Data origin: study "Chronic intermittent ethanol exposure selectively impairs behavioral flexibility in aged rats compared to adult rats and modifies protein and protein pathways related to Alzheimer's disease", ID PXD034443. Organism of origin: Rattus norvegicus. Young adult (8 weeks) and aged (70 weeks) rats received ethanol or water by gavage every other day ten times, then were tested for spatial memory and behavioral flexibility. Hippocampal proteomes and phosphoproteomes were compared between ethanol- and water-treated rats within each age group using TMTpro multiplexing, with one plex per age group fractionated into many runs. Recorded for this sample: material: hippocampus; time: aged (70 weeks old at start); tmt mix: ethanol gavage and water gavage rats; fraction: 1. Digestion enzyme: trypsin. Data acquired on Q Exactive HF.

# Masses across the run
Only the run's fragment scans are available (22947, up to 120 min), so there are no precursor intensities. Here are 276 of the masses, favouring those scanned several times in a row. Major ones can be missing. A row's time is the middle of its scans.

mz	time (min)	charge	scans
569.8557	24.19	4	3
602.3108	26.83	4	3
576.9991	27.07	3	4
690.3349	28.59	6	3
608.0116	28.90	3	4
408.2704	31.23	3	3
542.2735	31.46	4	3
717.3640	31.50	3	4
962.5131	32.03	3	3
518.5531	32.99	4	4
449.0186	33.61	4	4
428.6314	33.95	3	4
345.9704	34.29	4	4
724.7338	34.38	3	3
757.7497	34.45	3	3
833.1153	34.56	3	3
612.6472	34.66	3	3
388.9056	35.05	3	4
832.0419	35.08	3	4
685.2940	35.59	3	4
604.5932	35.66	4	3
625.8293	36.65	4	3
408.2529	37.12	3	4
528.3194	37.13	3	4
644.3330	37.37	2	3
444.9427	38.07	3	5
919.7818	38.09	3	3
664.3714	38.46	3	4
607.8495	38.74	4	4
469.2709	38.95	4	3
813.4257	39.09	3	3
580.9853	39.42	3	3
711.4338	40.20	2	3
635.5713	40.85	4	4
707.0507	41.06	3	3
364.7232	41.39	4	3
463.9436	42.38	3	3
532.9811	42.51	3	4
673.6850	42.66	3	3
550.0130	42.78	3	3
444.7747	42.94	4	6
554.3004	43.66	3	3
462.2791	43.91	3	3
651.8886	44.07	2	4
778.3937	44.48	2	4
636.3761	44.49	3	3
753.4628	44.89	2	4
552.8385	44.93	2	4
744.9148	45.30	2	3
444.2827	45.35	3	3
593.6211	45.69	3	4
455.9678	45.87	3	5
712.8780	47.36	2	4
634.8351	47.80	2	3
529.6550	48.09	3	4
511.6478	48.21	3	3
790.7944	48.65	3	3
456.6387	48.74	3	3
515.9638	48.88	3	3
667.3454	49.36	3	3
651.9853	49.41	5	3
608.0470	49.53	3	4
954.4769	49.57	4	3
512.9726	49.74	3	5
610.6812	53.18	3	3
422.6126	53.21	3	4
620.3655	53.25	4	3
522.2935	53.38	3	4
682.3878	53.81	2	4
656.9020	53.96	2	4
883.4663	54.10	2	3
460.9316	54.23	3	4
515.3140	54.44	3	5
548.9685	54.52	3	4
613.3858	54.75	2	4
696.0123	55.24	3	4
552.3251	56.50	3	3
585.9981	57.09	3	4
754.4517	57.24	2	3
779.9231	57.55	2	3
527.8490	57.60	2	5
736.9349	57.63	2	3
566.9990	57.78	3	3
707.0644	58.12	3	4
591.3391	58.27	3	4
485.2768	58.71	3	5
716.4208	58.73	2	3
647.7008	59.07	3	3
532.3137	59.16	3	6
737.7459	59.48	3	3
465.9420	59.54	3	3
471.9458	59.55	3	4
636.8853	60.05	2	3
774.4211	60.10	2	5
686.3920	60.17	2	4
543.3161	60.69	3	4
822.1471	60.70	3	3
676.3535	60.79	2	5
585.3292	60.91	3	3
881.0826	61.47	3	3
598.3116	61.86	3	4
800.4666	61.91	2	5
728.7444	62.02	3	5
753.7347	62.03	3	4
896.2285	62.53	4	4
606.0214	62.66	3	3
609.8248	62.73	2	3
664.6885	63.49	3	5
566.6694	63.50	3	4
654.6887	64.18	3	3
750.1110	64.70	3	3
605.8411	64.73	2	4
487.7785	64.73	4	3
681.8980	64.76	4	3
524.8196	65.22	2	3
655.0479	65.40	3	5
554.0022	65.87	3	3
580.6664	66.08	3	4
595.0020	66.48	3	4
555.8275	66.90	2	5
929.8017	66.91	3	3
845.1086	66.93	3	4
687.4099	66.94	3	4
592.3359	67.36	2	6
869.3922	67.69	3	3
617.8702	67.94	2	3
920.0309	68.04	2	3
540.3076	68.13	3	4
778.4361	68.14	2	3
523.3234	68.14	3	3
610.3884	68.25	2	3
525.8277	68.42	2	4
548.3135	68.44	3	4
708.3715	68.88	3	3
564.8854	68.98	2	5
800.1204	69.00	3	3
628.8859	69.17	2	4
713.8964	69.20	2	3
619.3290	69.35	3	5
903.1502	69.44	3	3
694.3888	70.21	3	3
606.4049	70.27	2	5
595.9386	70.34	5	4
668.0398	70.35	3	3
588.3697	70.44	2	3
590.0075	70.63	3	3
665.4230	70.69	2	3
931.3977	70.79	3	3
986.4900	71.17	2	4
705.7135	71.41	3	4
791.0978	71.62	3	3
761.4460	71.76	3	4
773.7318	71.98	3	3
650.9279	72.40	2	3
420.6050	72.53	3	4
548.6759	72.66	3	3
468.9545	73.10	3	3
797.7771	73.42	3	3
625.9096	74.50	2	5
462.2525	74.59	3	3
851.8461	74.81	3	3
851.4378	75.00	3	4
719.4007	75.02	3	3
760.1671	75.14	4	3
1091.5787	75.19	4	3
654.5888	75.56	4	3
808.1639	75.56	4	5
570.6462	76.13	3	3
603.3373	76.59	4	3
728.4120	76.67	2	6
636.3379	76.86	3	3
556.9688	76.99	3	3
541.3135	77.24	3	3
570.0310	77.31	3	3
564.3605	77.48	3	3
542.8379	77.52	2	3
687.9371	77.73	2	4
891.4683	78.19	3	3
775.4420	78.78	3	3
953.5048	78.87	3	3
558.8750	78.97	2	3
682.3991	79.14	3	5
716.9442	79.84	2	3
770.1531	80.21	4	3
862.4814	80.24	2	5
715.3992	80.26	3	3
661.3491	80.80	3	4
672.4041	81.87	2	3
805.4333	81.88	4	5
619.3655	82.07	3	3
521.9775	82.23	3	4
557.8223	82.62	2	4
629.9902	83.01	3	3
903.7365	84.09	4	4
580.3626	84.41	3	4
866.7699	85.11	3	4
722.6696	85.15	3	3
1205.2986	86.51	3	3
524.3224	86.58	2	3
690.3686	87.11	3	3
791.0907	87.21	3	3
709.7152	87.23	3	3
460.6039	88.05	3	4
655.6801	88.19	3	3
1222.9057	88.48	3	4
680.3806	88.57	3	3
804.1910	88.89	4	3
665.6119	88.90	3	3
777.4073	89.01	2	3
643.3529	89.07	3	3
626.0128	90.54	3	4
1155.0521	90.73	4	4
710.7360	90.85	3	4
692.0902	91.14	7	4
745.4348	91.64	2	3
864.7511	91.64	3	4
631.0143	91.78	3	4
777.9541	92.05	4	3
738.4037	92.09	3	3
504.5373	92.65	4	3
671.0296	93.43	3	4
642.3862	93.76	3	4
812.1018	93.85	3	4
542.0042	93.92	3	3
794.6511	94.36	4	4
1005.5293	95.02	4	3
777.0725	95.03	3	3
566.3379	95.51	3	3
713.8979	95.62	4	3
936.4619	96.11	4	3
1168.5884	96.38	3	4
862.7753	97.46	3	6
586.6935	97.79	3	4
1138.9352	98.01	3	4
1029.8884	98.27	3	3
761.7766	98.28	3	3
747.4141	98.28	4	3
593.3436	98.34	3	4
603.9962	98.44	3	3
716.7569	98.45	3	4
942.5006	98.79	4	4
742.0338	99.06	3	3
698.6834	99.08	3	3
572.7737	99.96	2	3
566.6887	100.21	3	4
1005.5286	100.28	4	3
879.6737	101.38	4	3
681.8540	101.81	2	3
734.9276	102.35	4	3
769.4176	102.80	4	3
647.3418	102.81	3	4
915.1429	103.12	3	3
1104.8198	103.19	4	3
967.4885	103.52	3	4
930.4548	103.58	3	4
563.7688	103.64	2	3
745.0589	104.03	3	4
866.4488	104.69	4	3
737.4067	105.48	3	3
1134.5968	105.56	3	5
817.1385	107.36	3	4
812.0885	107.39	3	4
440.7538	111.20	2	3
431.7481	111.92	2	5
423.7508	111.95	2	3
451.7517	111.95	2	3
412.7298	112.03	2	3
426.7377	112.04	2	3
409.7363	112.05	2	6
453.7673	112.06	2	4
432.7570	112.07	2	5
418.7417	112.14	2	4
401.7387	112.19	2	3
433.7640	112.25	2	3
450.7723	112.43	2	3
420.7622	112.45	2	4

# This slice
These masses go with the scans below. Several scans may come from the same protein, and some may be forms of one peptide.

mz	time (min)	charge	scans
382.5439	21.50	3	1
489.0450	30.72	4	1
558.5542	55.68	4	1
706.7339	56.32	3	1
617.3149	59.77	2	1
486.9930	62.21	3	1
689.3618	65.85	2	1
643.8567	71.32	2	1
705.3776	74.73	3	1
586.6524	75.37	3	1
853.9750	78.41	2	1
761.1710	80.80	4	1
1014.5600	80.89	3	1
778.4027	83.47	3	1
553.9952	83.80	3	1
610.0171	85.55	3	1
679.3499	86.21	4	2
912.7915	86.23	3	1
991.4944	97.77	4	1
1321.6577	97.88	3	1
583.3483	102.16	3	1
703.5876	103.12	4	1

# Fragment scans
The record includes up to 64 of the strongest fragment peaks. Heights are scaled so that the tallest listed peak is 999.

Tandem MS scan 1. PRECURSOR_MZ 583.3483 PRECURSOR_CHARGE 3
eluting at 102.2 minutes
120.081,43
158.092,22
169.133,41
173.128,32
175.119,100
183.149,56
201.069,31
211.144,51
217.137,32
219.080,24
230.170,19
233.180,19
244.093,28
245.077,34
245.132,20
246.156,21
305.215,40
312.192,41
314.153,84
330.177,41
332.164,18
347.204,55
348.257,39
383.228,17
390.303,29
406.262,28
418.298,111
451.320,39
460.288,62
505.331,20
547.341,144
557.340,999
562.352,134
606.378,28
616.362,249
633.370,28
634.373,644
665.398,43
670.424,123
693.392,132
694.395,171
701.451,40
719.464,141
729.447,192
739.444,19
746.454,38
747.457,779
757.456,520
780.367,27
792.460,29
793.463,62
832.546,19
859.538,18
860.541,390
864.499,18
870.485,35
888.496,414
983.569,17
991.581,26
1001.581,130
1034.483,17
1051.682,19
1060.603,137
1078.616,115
Fragment matches: 175.12 = y1, 246.16 = y2, 347.20 = y3, 460.29 = y4, 557.34 = y5, 670.42 = y6, 757.46 = y7, 888.50 = y8, 1001.58 = y9, 418.30 = b1, 547.34 = b2, 634.37 = b3, 747.46 = b4, 860.54 = b5, 991.58 = b6, 1078.62 = b7, 158.09 = y1-NH3, 330.18 = y3-NH3, 739.44 = y7-H2O, 870.49 = y8-H2O, 983.57 = y9-H2O, 616.36 = b3-H2O, 729.45 = b4-H2O, 1060.60 = b7-H2O, 390.30 = a1, 606.38 = a3, 719.46 = a4, 832.55 = a5, 183.15 = internal LP-CO, 201.07 = internal MS-H2O, 211.14 = internal LP, 217.14 = internal LM-CO, 219.08 = internal MS, 245.13 = internal LM, 312.19 = internal PLT, 314.15 = internal LMS-H2O, 332.16 = internal LMS, 383.23 = internal PLTA, 305.22 = tag ion
Putative peptide: [+304.2071]-IESILMSLPLTAR - secure
Source protein: Oxygen-dependent coproporphyrinogen-III oxidase, mitochondrial (Cpox, Q3B7D0)

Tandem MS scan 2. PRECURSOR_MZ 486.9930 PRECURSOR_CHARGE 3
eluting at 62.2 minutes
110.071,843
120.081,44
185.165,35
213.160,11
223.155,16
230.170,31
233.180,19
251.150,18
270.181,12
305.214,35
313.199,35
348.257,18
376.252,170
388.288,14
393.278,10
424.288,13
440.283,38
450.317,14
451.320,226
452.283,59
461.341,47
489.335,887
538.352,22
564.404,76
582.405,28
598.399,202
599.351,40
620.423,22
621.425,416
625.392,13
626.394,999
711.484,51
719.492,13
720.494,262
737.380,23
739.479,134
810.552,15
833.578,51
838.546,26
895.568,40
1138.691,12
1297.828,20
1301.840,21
Fragment matches: 451.32 = y1, 564.40 = y2, 621.43 = y3, 720.49 = y4, 833.58 = y5, 376.25 = b1, 489.34 = b2, 626.39 = b3, 739.48 = b4, 838.55 = b5, 895.57 = b6, 348.26 = a1, 461.34 = a2, 598.40 = a3, 711.48 = a4, 810.55 = a5, 185.17 = internal LV-CO, 213.16 = internal LV, 223.16 = internal LH-CO, 251.15 = internal LH, 270.18 = internal LVG, 110.07 = imm H, 305.21 = tag ion
Putative peptide: [+304.2071]-ALHLVGLK[+304.2071] - secure
Source protein: Fatty acid synthase (Fasn, P12785)

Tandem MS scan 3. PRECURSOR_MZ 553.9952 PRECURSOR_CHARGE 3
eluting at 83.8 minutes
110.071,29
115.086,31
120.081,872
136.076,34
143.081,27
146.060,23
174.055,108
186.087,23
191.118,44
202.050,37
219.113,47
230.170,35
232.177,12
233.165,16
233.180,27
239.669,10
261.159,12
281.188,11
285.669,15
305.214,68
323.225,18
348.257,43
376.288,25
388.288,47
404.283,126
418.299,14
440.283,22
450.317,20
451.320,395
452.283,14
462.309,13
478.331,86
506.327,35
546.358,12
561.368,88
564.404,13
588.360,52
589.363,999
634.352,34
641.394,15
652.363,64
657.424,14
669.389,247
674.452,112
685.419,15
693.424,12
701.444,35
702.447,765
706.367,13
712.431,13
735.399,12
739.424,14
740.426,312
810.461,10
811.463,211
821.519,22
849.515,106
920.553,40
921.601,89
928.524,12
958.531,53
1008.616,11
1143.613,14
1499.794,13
Fragment matches: 451.32 = y1, 669.39 = y2, 740.43 = y3, 811.46 = y4, 958.53 = y5, 404.28 = b1, 589.36 = b3, 702.45 = b4, 849.52 = b5, 920.55 = b6, 652.36 = y2-NH3, 685.42 = b4-NH3, 376.29 = a1, 561.37 = a3, 674.45 = a4, 821.52 = a5, 115.09 = internal AA-CO, 143.08 = internal AA, 186.09 = internal GQ, 191.12 = internal FA-CO, 219.11 = internal FA, 233.17 = internal IF-CO, 261.16 = internal IF, 120.08 = imm F, 305.21 = tag ion
Putative peptide: [+304.2071]-VGQIFAAW[+31.9898]K[+304.2071] - probable
Source protein: Hyaluronan and proteoglycan link protein 1 (Hapln1, P03994)

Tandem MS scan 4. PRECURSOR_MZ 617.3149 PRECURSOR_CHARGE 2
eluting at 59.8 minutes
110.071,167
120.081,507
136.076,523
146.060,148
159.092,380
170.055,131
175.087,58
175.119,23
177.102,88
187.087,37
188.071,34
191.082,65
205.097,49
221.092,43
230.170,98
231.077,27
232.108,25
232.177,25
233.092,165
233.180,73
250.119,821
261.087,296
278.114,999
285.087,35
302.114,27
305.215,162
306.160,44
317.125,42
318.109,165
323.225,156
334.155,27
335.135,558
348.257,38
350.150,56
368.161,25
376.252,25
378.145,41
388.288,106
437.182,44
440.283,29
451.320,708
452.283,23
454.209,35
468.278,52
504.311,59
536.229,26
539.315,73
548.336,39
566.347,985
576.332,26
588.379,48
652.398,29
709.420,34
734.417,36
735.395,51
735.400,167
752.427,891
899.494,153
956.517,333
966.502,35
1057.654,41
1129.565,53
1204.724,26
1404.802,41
Fragment matches: 451.32 = y1, 566.35 = y2, 752.43 = y3, 899.49 = y4, 956.52 = y5, 278.11 = b2, 335.14 = b3, 548.34 = y2-H2O, 734.42 = y3-H2O, 735.40 = y3-NH3, 261.09 = b2-NH3, 317.13 = b3-H2O, 318.11 = b3-NH3, 250.12 = a2, 177.10 = internal GF-CO, 205.10 = internal GF, 221.09 = internal YG, 302.11 = internal WD, 306.16 = internal FW-CO, 334.16 = internal FW, 368.16 = internal YGF, 120.08 = imm F, 136.08 = imm Y, 159.09 = imm W, 305.22 = tag ion
Putative peptide: NYGFWDK[+304.2071] - secure
Source protein: Hyaluronan and proteoglycan link protein 1 (Hapln1, P03994)

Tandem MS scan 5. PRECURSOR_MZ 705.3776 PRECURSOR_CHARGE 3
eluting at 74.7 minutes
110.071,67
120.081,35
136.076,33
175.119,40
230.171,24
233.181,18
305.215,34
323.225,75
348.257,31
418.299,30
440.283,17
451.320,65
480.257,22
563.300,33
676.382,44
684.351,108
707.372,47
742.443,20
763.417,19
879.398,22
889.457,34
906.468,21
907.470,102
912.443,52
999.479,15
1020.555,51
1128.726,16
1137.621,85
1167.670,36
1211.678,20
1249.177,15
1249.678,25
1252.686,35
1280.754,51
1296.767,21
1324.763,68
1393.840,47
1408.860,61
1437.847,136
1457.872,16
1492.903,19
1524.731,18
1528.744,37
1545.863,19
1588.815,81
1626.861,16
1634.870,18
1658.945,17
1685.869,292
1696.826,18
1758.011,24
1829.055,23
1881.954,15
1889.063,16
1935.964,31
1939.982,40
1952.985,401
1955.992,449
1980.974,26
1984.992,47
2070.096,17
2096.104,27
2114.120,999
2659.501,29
Fragment matches: 175.12 = y1, 480.26 = y4, 906.47 = y8, 1696.83 = y16, 418.30 = b1, 1137.62 = b8, 1634.87 = b13, 2114.12 = p, 120.08 = imm F, 305.22 = tag ion
Putative peptide: [+304.2071]-IIQGQGVDAPLSETGFR and a sodium ion in place of a proton (+21.982 Da), position not fixed by the fragments - uncertain
Source protein: Fructose-2,6-bisphosphatase TIGAR (Tigar, A0A0G2K8S8), if the peptide is right

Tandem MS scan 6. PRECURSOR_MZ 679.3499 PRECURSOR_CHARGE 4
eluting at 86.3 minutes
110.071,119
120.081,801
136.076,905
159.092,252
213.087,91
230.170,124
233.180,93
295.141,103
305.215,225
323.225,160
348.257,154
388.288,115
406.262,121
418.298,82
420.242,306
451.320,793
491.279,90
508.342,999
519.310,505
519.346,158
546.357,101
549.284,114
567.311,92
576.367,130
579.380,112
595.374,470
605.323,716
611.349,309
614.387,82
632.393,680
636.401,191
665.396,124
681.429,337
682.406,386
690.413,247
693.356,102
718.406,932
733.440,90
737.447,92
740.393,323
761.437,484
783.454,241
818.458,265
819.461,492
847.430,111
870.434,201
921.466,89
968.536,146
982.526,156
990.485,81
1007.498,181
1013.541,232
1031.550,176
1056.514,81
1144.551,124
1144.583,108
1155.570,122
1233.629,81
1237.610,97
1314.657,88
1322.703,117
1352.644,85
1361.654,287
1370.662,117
Fragment matches: 451.32 = y1, 611.35 = y2, 740.39 = y3, 420.24 = b1, 491.28 = b2, 605.32 = b3, 718.41 = b4, 990.49 = y16-NH3 2+, 690.41 = a4, 159.09 = imm W, 305.22 = tag ion
Putative peptide: [+304.2071]-DANLPAGSMAAVGLSWEEC[+57.0215]K[+304.2071] - probable
Source protein: Fatty acid synthase (Fasn, P12785)

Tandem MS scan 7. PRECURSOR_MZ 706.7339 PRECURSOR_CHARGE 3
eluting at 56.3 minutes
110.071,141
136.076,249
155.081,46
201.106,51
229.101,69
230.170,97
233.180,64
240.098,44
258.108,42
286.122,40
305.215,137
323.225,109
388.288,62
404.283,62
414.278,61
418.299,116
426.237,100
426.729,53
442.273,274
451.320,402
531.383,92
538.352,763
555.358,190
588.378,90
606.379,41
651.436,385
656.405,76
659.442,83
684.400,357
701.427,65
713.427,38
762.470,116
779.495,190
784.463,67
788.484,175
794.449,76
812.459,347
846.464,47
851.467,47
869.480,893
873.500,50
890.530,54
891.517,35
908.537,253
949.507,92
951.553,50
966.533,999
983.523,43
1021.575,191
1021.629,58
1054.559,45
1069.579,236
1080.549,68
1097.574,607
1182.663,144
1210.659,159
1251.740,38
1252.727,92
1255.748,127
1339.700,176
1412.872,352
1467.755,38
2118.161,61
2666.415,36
Fragment matches: 451.32 = y1, 538.35 = y2, 651.44 = y3, 779.50 = y4, 908.54 = y5, 1021.63 = y6, 442.27 = b1, 555.36 = b2, 684.40 = b3, 812.46 = b4, 869.48 = b5, 966.53 = b6, 1097.57 = b7, 1210.66 = b8, 1339.70 = b9, 1467.76 = b10, 762.47 = y4-NH3, 890.53 = y5-H2O, 891.52 = y5-NH3, 794.45 = b4-H2O, 851.47 = b5-H2O, 426.24 = b5-H2O 2+, 426.73 = b5-NH3 2+, 949.51 = b6-NH3, 1080.55 = b7-NH3, 414.28 = a1, 656.41 = a3, 784.46 = a4, 1069.58 = a7, 1182.66 = a8, 155.08 = internal GP, 201.11 = internal PM-CO, 229.10 = internal PM, 240.10 = internal EQ-H2O, 258.11 = internal EQ, 286.12 = internal GPM, 110.07 = imm H, 305.22 = tag ion
Putative peptide: [+304.2071]-HLEQGPMIEQLSK[+304.2071] - secure
Source protein: Large ribosomal subunit protein mL42 (Mrpl42, P0C2B9)

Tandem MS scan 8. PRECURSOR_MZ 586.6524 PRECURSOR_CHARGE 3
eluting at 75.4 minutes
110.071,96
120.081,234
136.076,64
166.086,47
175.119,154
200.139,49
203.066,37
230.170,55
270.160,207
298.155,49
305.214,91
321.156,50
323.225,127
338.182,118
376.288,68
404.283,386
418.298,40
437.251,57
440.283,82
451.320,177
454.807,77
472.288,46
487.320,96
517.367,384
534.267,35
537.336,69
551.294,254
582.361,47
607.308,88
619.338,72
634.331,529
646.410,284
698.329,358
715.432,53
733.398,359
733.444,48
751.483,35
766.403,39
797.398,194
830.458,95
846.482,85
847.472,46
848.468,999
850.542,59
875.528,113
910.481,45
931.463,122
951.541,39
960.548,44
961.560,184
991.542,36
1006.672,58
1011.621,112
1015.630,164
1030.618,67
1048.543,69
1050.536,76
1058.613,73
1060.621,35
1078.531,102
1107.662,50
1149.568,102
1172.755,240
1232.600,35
Fragment matches: 175.12 = y1, 338.18 = y2, 437.25 = y3, 551.29 = y4, 698.33 = y5, 797.40 = y6, 910.48 = y7, 404.28 = b1, 517.37 = b2, 646.41 = b3, 733.44 = b4, 848.47 = b5, 961.56 = b6, 1060.62 = b7, 321.16 = y2-NH3, 534.27 = y4-NH3, 634.33 = y5-CH4SO, 733.40 = y6-CH4SO, 846.48 = y7-CH4SO, 1048.54 = y9-CH4SO, 715.43 = b4-H2O, 830.46 = b5-H2O, 376.29 = a1, 203.07 = internal SD, 136.08 = imm Y, 305.21 = tag ion
Putative peptide: [+304.2071]-VLESDLVM[+15.9949]NVYR - secure
Source protein: Fatty acid synthase (Fasn, P12785)

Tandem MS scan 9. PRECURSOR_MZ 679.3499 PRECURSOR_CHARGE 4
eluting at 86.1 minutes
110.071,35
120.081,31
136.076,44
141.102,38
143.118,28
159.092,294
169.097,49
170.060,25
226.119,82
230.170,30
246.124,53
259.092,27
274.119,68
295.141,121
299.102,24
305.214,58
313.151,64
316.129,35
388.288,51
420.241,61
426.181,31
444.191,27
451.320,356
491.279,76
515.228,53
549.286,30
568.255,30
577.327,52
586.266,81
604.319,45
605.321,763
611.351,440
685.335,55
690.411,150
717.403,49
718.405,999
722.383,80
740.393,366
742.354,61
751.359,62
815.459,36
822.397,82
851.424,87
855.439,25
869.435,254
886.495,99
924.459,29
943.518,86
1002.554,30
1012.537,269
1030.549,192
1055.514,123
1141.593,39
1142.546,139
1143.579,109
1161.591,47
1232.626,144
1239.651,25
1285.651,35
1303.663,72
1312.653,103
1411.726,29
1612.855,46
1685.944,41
Same precursor as scan 6 and at about the same time. Recurring here: that scan's b1, b2, b3, b4, y1, y2 and y3.
Fragment matches: 451.32 = y1, 611.35 = y2, 740.39 = y3, 869.44 = y4, 1055.51 = y5, 1142.55 = y6, 1312.65 = y8, 1411.73 = y9, 420.24 = b1, 491.28 = b2, 605.32 = b3, 718.41 = b4, 815.46 = b5, 886.50 = b6, 943.52 = b7, 1030.55 = b8, 1161.59 = b9, 1232.63 = b10, 1303.66 = b11, 722.38 = y3-H2O, 851.42 = y4-H2O, 1012.54 = b8-H2O, 1143.58 = b9-H2O, 1285.65 = b11-H2O, 577.33 = a3, 690.41 = a4, 1002.55 = a8, 141.10 = internal PA-CO, 169.10 = internal PA, 226.12 = internal PAG, 246.12 = internal SW-CO, 259.09 = internal EE, 274.12 = internal SW, 313.15 = internal PAGS, 316.13 = internal WE, 444.19 = internal PAGSM, 515.23 = internal PAGSMA, 159.09 = imm W, 305.21 = tag ion
Putative peptide: [+304.2071]-DANLPAGSMAAVGLSWEEC[+57.0215]K[+304.2071] - secure
Source protein: Fatty acid synthase (Fasn, P12785)

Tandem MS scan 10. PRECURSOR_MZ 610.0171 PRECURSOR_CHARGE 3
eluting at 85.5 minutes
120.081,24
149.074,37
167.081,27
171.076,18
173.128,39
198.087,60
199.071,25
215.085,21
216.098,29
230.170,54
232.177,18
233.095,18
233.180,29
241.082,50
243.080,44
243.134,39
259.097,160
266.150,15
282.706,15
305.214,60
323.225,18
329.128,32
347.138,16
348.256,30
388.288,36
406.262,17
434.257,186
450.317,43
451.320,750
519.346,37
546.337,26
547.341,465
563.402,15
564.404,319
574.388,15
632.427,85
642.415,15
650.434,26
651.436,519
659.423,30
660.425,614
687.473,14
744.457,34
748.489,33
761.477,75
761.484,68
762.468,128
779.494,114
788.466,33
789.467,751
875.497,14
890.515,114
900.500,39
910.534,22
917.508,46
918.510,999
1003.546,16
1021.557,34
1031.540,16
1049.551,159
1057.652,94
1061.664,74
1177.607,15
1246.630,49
Fragment matches: 451.32 = y1, 564.40 = y2, 282.71 = y2 2+, 651.44 = y3, 779.49 = y4, 910.53 = y5, 434.26 = b1, 547.34 = b2, 660.43 = b3, 789.47 = b4, 918.51 = b5, 1049.55 = b6, 1177.61 = b7, 761.48 = y4-H2O, 762.47 = y4-NH3, 642.42 = b3-H2O, 900.50 = b5-H2O, 1031.54 = b6-H2O, 1246.63 = b8-H2O, 406.26 = a1, 519.35 = a2, 632.43 = a3, 761.48 = a4, 890.52 = a5, 1021.56 = a6, 198.09 = internal QS-H2O, 216.10 = internal QS, 243.13 = internal LE, 329.13 = internal MQS-H2O, 347.14 = internal MQS, 305.21 = tag ion
Putative peptide: [+304.2071]-ELLEEMQSLK[+304.2071] - secure
Source protein: Serine/threonine-protein kinase MRCK beta (Cdc42bpb, Q7TT49)

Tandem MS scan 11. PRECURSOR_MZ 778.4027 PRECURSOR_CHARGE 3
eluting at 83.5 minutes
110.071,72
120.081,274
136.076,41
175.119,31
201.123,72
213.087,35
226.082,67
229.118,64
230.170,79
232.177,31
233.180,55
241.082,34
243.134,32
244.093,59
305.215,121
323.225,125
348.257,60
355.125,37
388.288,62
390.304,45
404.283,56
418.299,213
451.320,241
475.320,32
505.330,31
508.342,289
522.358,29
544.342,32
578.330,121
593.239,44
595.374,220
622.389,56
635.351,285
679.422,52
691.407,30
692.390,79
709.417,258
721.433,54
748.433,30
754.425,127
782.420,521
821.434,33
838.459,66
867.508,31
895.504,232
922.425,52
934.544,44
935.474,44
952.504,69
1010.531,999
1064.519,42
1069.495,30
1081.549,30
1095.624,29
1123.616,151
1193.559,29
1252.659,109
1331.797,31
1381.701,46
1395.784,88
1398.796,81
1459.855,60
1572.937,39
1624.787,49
Fragment matches: 451.32 = y1, 508.34 = y2, 595.37 = y3, 709.42 = y4, 838.46 = y5, 952.50 = y6, 1081.55 = y7, 418.30 = b1, 578.33 = b2, 635.35 = b3, 782.42 = b4, 895.50 = b5, 1010.53 = b6, 1123.62 = b7, 1252.66 = b8, 1381.70 = b9, 1624.79 = b11, 691.41 = y4-H2O, 692.39 = y4-NH3, 821.43 = y5-NH3, 935.47 = y6-NH3, 1064.52 = y7-NH3, 1193.56 = y8-NH3, 390.30 = a1, 754.43 = a4, 867.51 = a5, 1095.62 = a7, 201.12 = internal LD-CO, 226.08 = internal EN-H2O, 229.12 = internal LD, 243.13 = internal IE, 244.09 = internal EN, 120.08 = imm F, 305.22 = tag ion
Putative peptide: [+304.2071]-IC[+57.0215]GFLDIEENENSGK[+304.2071] - secure
Source protein: Pleckstrin homology domain containing A1 (Plekha1, A0A8I5ZUX8)

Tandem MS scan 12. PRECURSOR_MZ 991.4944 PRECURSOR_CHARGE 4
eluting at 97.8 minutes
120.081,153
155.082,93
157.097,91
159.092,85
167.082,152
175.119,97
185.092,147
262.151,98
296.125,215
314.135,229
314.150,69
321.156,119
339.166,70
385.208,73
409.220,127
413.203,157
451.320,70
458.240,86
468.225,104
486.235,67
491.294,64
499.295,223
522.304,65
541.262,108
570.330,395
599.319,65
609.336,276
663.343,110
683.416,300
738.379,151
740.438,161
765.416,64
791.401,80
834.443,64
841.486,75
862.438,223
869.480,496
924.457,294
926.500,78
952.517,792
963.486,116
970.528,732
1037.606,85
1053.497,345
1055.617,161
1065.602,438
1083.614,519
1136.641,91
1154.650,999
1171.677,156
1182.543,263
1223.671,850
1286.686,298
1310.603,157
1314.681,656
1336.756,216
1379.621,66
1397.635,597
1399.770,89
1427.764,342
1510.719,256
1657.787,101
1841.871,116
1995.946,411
Fragment matches: 175.12 = y1, 262.15 = y2, 409.22 = y3, 522.30 = y4, 609.34 = y5, 738.38 = y6, 924.46 = y7, 1053.50 = y8, 1182.54 = y9, 1310.60 = y10, 1397.64 = y11, 1510.72 = y12, 1657.79 = y13, 1841.87 = y15, 1995.95 = y17, 499.30 = b2, 570.33 = b3, 683.42 = b4, 740.44 = b5, 869.48 = b6, 970.53 = b7, 1083.61 = b8, 1154.65 = b9, 1314.68 = b10, 1427.76 = b11, 1379.62 = y11-H2O, 952.52 = b7-H2O, 1065.60 = b8-H2O, 1136.64 = b9-H2O, 841.49 = a6, 1055.62 = a8, 1286.69 = a10, 1399.77 = a11, 155.08 = internal PG, 157.10 = internal PS-CO, 167.08 = internal PS-H2O, 185.09 = internal PS, 296.13 = internal PSE-H2O, 314.14 = internal PSE, 339.17 = internal PGPS, 413.20 = internal PSEV, 458.24 = internal LAC[+57.0215]L, 486.24 = internal PGPSF, 541.26 = internal PSEVQ, 599.32 = internal PGPSFL, 120.08 = imm F, 159.09 = imm W
Putative peptide: [+304.2071]-GHALGETLAC[+57.0215]LPSEVQPGPSFLSQEEWESLFSR - secure
Source protein: Fatty acid synthase (Fasn, P12785)

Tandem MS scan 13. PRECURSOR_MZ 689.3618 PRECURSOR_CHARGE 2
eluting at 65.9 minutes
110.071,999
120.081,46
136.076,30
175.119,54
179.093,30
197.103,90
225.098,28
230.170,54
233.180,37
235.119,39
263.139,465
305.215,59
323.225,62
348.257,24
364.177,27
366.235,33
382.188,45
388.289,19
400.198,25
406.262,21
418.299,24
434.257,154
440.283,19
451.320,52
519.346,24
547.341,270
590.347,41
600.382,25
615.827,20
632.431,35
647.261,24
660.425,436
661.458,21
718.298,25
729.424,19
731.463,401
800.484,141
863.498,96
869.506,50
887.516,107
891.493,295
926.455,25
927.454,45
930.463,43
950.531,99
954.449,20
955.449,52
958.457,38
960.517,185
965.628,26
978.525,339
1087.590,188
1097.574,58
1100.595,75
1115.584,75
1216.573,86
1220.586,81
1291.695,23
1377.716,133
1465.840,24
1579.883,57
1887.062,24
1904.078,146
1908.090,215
Fragment matches: 263.14 = y2, 400.20 = y3, 647.26 = y5, 718.30 = y6, 434.26 = b1, 547.34 = b2, 660.43 = b3, 731.46 = b4, 891.49 = b5, 978.53 = b6, 1115.58 = b7, 382.19 = y3-H2O, 926.46 = y8-H2O, 960.52 = b6-H2O, 1097.57 = b7-H2O, 406.26 = a1, 519.35 = a2, 632.43 = a3, 863.50 = a5, 950.53 = a6, 1087.59 = a7, 1377.72 = p, 197.10 = internal SH-CO, 225.10 = internal SH, 235.12 = internal HP, 110.07 = imm H, 120.08 = imm F, 305.22 = tag ion
Putative peptide: [+304.2071]-ELLAC[+57.0215]SHPF - secure
Source protein: Beta-adrenergic receptor kinase 1 (Grk2, P26817)

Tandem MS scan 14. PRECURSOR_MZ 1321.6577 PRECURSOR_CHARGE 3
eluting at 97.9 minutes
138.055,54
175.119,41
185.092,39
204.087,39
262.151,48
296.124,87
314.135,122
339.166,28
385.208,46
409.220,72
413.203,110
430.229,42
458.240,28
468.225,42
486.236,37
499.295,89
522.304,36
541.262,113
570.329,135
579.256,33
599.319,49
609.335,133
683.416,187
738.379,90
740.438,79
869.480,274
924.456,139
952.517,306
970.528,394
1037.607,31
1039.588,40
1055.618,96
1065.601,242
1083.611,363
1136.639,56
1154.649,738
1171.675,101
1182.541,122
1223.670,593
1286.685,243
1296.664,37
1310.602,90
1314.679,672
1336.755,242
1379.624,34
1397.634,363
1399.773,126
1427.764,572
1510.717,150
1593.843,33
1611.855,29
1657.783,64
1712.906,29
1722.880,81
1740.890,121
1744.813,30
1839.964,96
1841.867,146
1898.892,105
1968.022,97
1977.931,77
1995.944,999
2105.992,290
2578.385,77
The same neutral mass as scan 12, at another charge and at about the same time. Shared peaks include that scan's y7, y9, y10, y11, y12, y13, y15 and y17.
Fragment matches: 175.12 = y1, 262.15 = y2, 409.22 = y3, 522.30 = y4, 609.34 = y5, 738.38 = y6, 924.46 = y7, 1182.54 = y9, 1310.60 = y10, 1397.63 = y11, 1510.72 = y12, 1657.78 = y13, 1744.81 = y14, 1841.87 = y15, 1898.89 = y16, 1995.94 = y17, 499.30 = b2, 570.33 = b3, 683.42 = b4, 740.44 = b5, 869.48 = b6, 970.53 = b7, 1083.61 = b8, 1154.65 = b9, 1314.68 = b10, 1427.76 = b11, 1611.86 = b13, 1740.89 = b14, 1839.96 = b15, 1968.02 = b16, 1379.62 = y11-H2O, 1977.93 = y17-H2O, 2105.99 = y18-H2O, 952.52 = b7-H2O, 1065.60 = b8-H2O, 1136.64 = b9-H2O, 1296.66 = b10-H2O, 1593.84 = b13-H2O, 1722.88 = b14-H2O, 1055.62 = a8, 1286.69 = a10, 1399.77 = a11, 1712.91 = a14, 185.09 = internal PS, 296.12 = internal PSE-H2O, 314.14 = internal PSE, 339.17 = internal PGPS, 413.20 = internal PSEV, 458.24 = internal LAC[+57.0215]L, 486.24 = internal PGPSF, 541.26 = internal PSEVQ, 599.32 = internal PGPSFL
Putative peptide: [+304.2071]-GHALGETLAC[+57.0215]LPSEVQPGPSFLSQEEWESLFSR - secure
Source protein: Fatty acid synthase (Fasn, P12785)

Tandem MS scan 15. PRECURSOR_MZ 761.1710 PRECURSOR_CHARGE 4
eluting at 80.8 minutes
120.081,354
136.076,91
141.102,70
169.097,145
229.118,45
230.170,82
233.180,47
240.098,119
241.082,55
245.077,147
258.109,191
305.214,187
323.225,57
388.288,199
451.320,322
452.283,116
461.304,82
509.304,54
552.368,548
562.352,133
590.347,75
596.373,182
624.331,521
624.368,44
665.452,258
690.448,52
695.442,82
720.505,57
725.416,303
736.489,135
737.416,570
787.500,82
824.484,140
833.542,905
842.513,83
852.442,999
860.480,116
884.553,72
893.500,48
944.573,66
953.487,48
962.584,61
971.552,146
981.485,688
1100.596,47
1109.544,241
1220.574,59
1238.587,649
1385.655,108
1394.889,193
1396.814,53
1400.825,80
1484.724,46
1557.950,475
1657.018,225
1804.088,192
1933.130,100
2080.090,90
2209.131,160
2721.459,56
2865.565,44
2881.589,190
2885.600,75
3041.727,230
Fragment matches: 451.32 = y1, 552.37 = y2, 665.45 = y3, 736.49 = y4, 833.54 = y5, 962.58 = y6, 1394.89 = y7, 1557.95 = y8, 1657.02 = y9, 1804.09 = y10, 1933.13 = y11, 452.28 = b1, 509.30 = b2, 624.33 = b3, 737.42 = b4, 852.44 = b5, 981.49 = b6, 1109.54 = b7, 1238.59 = b8, 1385.66 = b9, 1484.72 = b10, 2080.09 = b12, 2209.13 = b13, 944.57 = y6-H2O, 1220.57 = b8-H2O, 953.49 = a6, 141.10 = internal PA-CO, 169.10 = internal PA, 229.12 = internal DL, 240.10 = internal EQ-H2O, 245.08 = internal DE, 258.11 = internal EQ, 562.35 = internal K[+304.2071]E, 596.37 = internal YK[+304.2071], 695.44 = internal VYK[+304.2071], 725.42 = internal YK[+304.2071]E, 824.48 = internal VYK[+304.2071]E, 842.51 = internal FVYK[+304.2071], 120.08 = imm F, 136.08 = imm Y, 305.21 = tag ion
Putative peptide: [+304.2071]-FGDLDEQEFVYK[+304.2071]EPAITK[+304.2071] - secure
Source protein: Dedicator of cytokinesis 7 (Dock7, A0A8I6ACL2)

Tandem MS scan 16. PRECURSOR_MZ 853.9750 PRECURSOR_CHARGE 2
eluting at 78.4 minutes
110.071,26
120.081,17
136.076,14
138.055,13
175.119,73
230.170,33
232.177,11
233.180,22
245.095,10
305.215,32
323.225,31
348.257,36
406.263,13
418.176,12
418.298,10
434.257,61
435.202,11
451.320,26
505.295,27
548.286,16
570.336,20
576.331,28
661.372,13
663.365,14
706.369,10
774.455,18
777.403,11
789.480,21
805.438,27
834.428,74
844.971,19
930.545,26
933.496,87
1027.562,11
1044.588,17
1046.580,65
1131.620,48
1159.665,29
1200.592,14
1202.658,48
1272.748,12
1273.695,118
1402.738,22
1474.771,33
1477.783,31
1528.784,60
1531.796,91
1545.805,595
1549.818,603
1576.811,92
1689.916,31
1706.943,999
Fragment matches: 175.12 = y1, 435.20 = y3, 548.29 = y4, 661.37 = y5, 774.46 = y6, 930.55 = y8, 1044.59 = y9, 1131.62 = y10, 1202.66 = y11, 1273.70 = y12, 434.26 = b1, 505.30 = b2, 576.33 = b3, 663.37 = b4, 777.40 = b5, 834.43 = b6, 933.50 = b7, 1046.58 = b8, 1159.67 = b9, 1272.75 = b10, 418.18 = y3-NH3, 1027.56 = y9-NH3, 406.26 = a1, 844.97 = p-H2O 2+, 1706.94 = p, 305.22 = tag ion
Putative peptide: [+304.2071]-EAASNGVLLLMER - secure
Source protein: Cerebellin-2 (Cbln2, P98087)

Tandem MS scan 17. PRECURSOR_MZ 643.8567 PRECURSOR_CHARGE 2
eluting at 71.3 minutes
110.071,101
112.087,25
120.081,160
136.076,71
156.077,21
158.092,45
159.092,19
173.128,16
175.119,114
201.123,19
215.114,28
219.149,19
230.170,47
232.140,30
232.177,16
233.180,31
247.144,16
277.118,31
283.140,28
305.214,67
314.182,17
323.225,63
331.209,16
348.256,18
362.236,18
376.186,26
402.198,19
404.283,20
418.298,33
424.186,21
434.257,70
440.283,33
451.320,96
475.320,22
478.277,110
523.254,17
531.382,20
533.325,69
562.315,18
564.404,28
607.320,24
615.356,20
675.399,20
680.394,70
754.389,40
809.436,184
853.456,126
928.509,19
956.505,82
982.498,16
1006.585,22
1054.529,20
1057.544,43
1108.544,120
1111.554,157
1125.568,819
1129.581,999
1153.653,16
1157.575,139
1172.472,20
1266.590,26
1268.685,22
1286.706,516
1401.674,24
Fragment matches: 175.12 = y1, 232.14 = y2, 331.21 = y3, 478.28 = y4, 607.32 = y5, 754.39 = y6, 853.46 = y7, 434.26 = b1, 533.33 = b2, 680.39 = b3, 809.44 = b4, 956.51 = b5, 158.09 = y1-NH3, 215.11 = y2-NH3, 314.18 = y3-NH3, 928.51 = a5, 1286.71 = p, 376.19 = internal VFE, 424.19 = internal FEF, 523.25 = internal VFEF, 112.09 = imm R-NH3, 120.08 = imm F, 305.21 = tag ion
Putative peptide: [+304.2071]-EVFEFVGR - secure
Source protein: NLR family member X1 (Nlrx1, Q5FVQ8)

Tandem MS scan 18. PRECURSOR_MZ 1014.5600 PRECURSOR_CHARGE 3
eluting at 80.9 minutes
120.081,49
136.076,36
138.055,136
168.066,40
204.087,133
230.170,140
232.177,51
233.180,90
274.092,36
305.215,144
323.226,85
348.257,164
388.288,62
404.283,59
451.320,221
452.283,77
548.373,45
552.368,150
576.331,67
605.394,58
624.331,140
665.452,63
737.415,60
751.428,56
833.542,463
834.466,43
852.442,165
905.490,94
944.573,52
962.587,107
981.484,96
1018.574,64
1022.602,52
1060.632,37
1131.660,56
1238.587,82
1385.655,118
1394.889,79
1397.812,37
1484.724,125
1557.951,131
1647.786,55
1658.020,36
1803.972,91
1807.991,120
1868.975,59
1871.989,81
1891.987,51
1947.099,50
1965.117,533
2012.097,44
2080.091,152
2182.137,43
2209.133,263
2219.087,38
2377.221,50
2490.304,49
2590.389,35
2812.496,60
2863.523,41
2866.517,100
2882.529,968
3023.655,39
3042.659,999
Same neutral mass as scan 15, in a different charge state and at about the same time. Recurring here: scan 15's b13, y1, y2, y3, y5, y6, y7 and y8.
Fragment matches: 451.32 = y1, 552.37 = y2, 665.45 = y3, 833.54 = y5, 962.59 = y6, 1394.89 = y7, 1557.95 = y8, 2590.39 = y17, 452.28 = b1, 624.33 = b3, 737.42 = b4, 852.44 = b5, 981.48 = b6, 1238.59 = b8, 1385.66 = b9, 1484.72 = b10, 1647.79 = b11, 2080.09 = b12, 2209.13 = b13, 2377.22 = b15, 2490.30 = b16, 944.57 = y6-H2O, 120.08 = imm F, 136.08 = imm Y, 305.22 = tag ion
Putative peptide: [+304.2071]-FGDLDEQEFVYK[+304.2071]EPAITK[+304.2071] - secure
Source protein: Dedicator of cytokinesis 7 (Dock7, A0A8I6ACL2)

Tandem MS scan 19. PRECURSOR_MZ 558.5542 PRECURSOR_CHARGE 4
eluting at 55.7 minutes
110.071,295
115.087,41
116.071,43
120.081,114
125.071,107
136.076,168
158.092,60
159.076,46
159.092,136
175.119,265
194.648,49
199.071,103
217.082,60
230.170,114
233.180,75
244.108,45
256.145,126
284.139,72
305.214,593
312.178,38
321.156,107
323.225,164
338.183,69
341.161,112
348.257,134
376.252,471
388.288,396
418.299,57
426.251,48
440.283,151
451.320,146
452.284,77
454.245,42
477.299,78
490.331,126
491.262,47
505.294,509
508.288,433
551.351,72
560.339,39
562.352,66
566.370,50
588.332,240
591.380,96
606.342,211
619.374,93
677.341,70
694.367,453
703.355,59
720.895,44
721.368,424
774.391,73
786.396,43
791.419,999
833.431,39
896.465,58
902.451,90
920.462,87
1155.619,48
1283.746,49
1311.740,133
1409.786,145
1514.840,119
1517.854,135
Fragment matches: 175.12 = y1, 338.18 = y2, 508.29 = y4, 694.37 = y5, 791.42 = y6, 920.46 = y7, 1409.79 = y9, 376.25 = b1, 505.29 = b2, 606.34 = b3, 721.37 = b4, 1311.74 = b7, 720.90 = b8 2+, 158.09 = y1-NH3, 321.16 = y2-NH3, 491.26 = y4-NH3, 677.34 = y5-NH3, 774.39 = y6-NH3, 902.45 = y7-H2O, 588.33 = b3-H2O, 703.36 = b4-H2O, 348.26 = a1, 477.30 = a2, 1283.75 = a7, 159.08 = internal TG, 199.07 = internal TD-H2O, 217.08 = internal TD, 244.11 = internal WG, 256.15 = internal PW-CO, 284.14 = internal PW, 341.16 = internal PWG, 454.25 = internal PWGL, 490.33 = internal GK[+304.2071], 562.35 = internal K[+304.2071]E, 591.38 = internal TGK[+304.2071], 619.37 = internal GK[+304.2071]E, 136.08 = imm Y, 159.09 = imm W, 305.21 = tag ion
Putative peptide: [+304.2071]-AETDTGK[+304.2071]EPWGLYR - secure
Source protein: Serine--tRNA ligase, mitochondrial (Sars2, D3ZM09)

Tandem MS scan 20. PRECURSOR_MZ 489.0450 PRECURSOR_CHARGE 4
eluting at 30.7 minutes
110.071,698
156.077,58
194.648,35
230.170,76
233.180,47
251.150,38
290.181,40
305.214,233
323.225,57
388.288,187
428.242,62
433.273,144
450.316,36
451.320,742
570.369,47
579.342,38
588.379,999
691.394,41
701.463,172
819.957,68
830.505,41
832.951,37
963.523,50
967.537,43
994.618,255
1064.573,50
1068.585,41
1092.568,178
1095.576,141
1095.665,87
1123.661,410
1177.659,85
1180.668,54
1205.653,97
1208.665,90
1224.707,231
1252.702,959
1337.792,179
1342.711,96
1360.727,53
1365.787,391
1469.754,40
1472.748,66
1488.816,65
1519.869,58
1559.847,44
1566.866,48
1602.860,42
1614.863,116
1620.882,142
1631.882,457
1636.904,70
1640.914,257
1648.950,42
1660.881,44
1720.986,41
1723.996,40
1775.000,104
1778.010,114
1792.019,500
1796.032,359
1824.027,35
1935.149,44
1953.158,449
Fragment matches: 451.32 = y1, 588.38 = y2, 701.46 = y3, 830.51 = y4, 433.27 = b1, 994.62 = b3, 1123.66 = b4, 1252.70 = b5, 1365.79 = b6, 570.37 = y2-H2O, 1095.67 = a4, 1224.71 = a5, 1337.79 = a6, 1953.16 = p, 251.15 = internal LH, 691.39 = internal EK[+304.2071]E, 110.07 = imm H, 305.21 = tag ion
Putative peptide: [+304.2071]-QEK[+304.2071]EELHK[+304.2071] - secure
Source protein: Serine/threonine-protein kinase MRCK beta (Cdc42bpb, Q7TT49)

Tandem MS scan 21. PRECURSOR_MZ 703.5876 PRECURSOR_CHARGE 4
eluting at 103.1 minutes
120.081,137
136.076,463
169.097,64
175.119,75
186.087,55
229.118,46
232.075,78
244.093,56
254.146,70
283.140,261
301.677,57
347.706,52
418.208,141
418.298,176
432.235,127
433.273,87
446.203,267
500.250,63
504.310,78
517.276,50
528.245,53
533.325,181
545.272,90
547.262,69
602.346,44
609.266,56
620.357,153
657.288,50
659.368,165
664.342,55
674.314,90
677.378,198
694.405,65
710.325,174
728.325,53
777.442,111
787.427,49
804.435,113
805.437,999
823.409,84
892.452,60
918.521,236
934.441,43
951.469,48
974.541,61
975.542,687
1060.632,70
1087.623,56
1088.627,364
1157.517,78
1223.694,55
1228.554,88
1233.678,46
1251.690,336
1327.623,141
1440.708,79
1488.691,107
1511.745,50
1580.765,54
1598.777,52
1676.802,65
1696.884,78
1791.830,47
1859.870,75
Fragment matches: 175.12 = y1, 432.24 = y3, 547.26 = y4, 710.33 = y5, 823.41 = y6, 951.47 = y7, 1791.83 = y15, 433.27 = b1, 504.31 = b2, 664.34 = b3, 892.45 = b5, 1157.52 = b7, 1228.55 = b8, 1327.62 = b9, 1440.71 = b10, 1511.75 = b11, 1598.78 = b12, 934.44 = y7-NH3, 1580.77 = b12-H2O, 120.08 = imm F, 136.08 = imm Y
Putative peptide: [+304.2071]-QAC[+57.0215]LDQDAVIASFDQLYDAWR plus a sodium ion in place of a proton (+21.982 Da), site not determined - probable
Source protein: Hyaluronan and proteoglycan link protein 1 (Hapln1, P03994)

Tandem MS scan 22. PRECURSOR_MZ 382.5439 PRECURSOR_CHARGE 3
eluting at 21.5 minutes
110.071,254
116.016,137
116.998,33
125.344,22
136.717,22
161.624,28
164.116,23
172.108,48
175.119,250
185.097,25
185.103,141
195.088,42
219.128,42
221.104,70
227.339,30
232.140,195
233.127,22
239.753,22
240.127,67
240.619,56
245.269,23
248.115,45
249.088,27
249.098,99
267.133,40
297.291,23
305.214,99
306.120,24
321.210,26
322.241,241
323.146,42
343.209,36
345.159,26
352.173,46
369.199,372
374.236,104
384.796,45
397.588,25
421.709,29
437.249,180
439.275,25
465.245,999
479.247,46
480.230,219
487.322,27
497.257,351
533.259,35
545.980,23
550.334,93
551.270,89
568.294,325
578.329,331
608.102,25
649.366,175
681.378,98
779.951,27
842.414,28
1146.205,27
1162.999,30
Fragment matches: 175.12 = y1, 232.14 = y2, 369.20 = y3, 185.10 = y3 2+, 497.26 = y4, 568.29 = y5, 681.38 = y6, 465.25 = b1, 578.33 = b2, 649.37 = b3, 352.17 = y3-NH3, 479.25 = y4-H2O, 480.23 = y4-NH3, 240.62 = y4-NH3 2+, 551.27 = y5-NH3, 437.25 = a1, 550.33 = a2, 195.09 = internal HG, 323.15 = internal QHG, 110.07 = imm H, 305.21 = tag ion
Putative peptide: [+304.2071]-C[+57.0215]LAQHGR - secure
Source protein: Fatty acid synthase (Fasn, P12785)

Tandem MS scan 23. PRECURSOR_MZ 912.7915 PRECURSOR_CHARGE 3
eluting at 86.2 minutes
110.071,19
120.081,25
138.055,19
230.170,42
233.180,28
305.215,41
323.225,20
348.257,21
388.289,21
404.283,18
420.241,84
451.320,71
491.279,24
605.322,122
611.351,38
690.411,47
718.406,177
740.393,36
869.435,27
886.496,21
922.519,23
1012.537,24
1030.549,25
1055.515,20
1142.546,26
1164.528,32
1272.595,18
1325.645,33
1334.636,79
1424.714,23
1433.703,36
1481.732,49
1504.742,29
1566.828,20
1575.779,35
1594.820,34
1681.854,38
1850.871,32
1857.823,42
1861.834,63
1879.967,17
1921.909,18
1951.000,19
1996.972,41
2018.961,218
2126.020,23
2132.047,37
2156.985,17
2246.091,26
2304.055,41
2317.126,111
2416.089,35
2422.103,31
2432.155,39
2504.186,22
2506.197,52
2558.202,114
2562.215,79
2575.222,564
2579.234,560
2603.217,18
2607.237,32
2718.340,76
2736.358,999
Fragment matches: no assignments
Putative peptide: not identified

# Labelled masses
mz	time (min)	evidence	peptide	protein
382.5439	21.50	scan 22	[+304.2071]-C[+57.0215]LAQHGR	Fasn
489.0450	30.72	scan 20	[+304.2071]-QEK[+304.2071]EELHK[+304.2071]	Cdc42bpb
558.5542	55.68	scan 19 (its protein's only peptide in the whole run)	[+304.2071]-AETDTGK[+304.2071]EPWGLYR	Sars2 (rests on one peptide)
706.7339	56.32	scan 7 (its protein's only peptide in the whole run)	[+304.2071]-HLEQGPMIEQLSK[+304.2071]	Mrpl42 (rests on one peptide)
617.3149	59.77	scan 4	NYGFWDK[+304.2071]	Hapln1
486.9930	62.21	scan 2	[+304.2071]-ALHLVGLK[+304.2071]	Fasn
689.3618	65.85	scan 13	[+304.2071]-ELLAC[+57.0215]SHPF	Grk2
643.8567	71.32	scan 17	[+304.2071]-EVFEFVGR	Nlrx1
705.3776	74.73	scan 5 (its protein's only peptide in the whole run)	[+304.2071]-IIQGQGVDAPLSETGFR + a sodium ion in place of a proton (+21.982 Da) (site open) (only a guess)	Tigar, if the peptide is right (rests on one peptide)
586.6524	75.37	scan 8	[+304.2071]-VLESDLVM[+15.9949]NVYR	Fasn
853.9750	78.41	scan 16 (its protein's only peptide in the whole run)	[+304.2071]-EAASNGVLLLMER	Cbln2 (rests on one peptide)
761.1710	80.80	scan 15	[+304.2071]-FGDLDEQEFVYK[+304.2071]EPAITK[+304.2071]	Dock7
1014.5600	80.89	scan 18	[+304.2071]-FGDLDEQEFVYK[+304.2071]EPAITK[+304.2071]	Dock7
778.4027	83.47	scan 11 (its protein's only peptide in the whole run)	[+304.2071]-IC[+57.0215]GFLDIEENENSGK[+304.2071]	Plekha1 (rests on one peptide)
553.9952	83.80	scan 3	[+304.2071]-VGQIFAAW[+31.9898]K[+304.2071]	Hapln1
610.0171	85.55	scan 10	[+304.2071]-ELLEEMQSLK[+304.2071]	Cdc42bpb
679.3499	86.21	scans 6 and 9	[+304.2071]-DANLPAGSMAAVGLSWEEC[+57.0215]K[+304.2071]	Fasn
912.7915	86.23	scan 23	unknown	-
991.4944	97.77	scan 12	[+304.2071]-GHALGETLAC[+57.0215]LPSEVQPGPSFLSQEEWESLFSR	Fasn
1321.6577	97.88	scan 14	[+304.2071]-GHALGETLAC[+57.0215]LPSEVQPGPSFLSQEEWESLFSR	Fasn
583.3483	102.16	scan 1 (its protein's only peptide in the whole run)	[+304.2071]-IESILMSLPLTAR	Cpox (rests on one peptide)
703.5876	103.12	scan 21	[+304.2071]-QAC[+57.0215]LDQDAVIASFDQLYDAWR and a sodium ion in place of a proton (+21.982 Da), position not fixed by the fragments	Hapln1

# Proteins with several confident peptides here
- Scans 2, 6, 8, 9, 12, 14 and 22: 5 peptides of Fatty acid synthase (Fasn, P12785). These scans cover residues 612-631, 1345-1377, 1379-1386, 1489-1500 and 1753-1759 of its 2505 residues.
- Scans 3, 4 and 21: 3 peptides of Hyaluronan and proteoglycan link protein 1 (Hapln1, P03994). These scans cover residues 179-199, 237-243 and 289-297 of its 354 residues.
- Scans 10 and 20: 2 peptides of Serine/threonine-protein kinase MRCK beta (Cdc42bpb, Q7TT49). These scans cover residues 540-547 and 920-929 of its 1713 residues.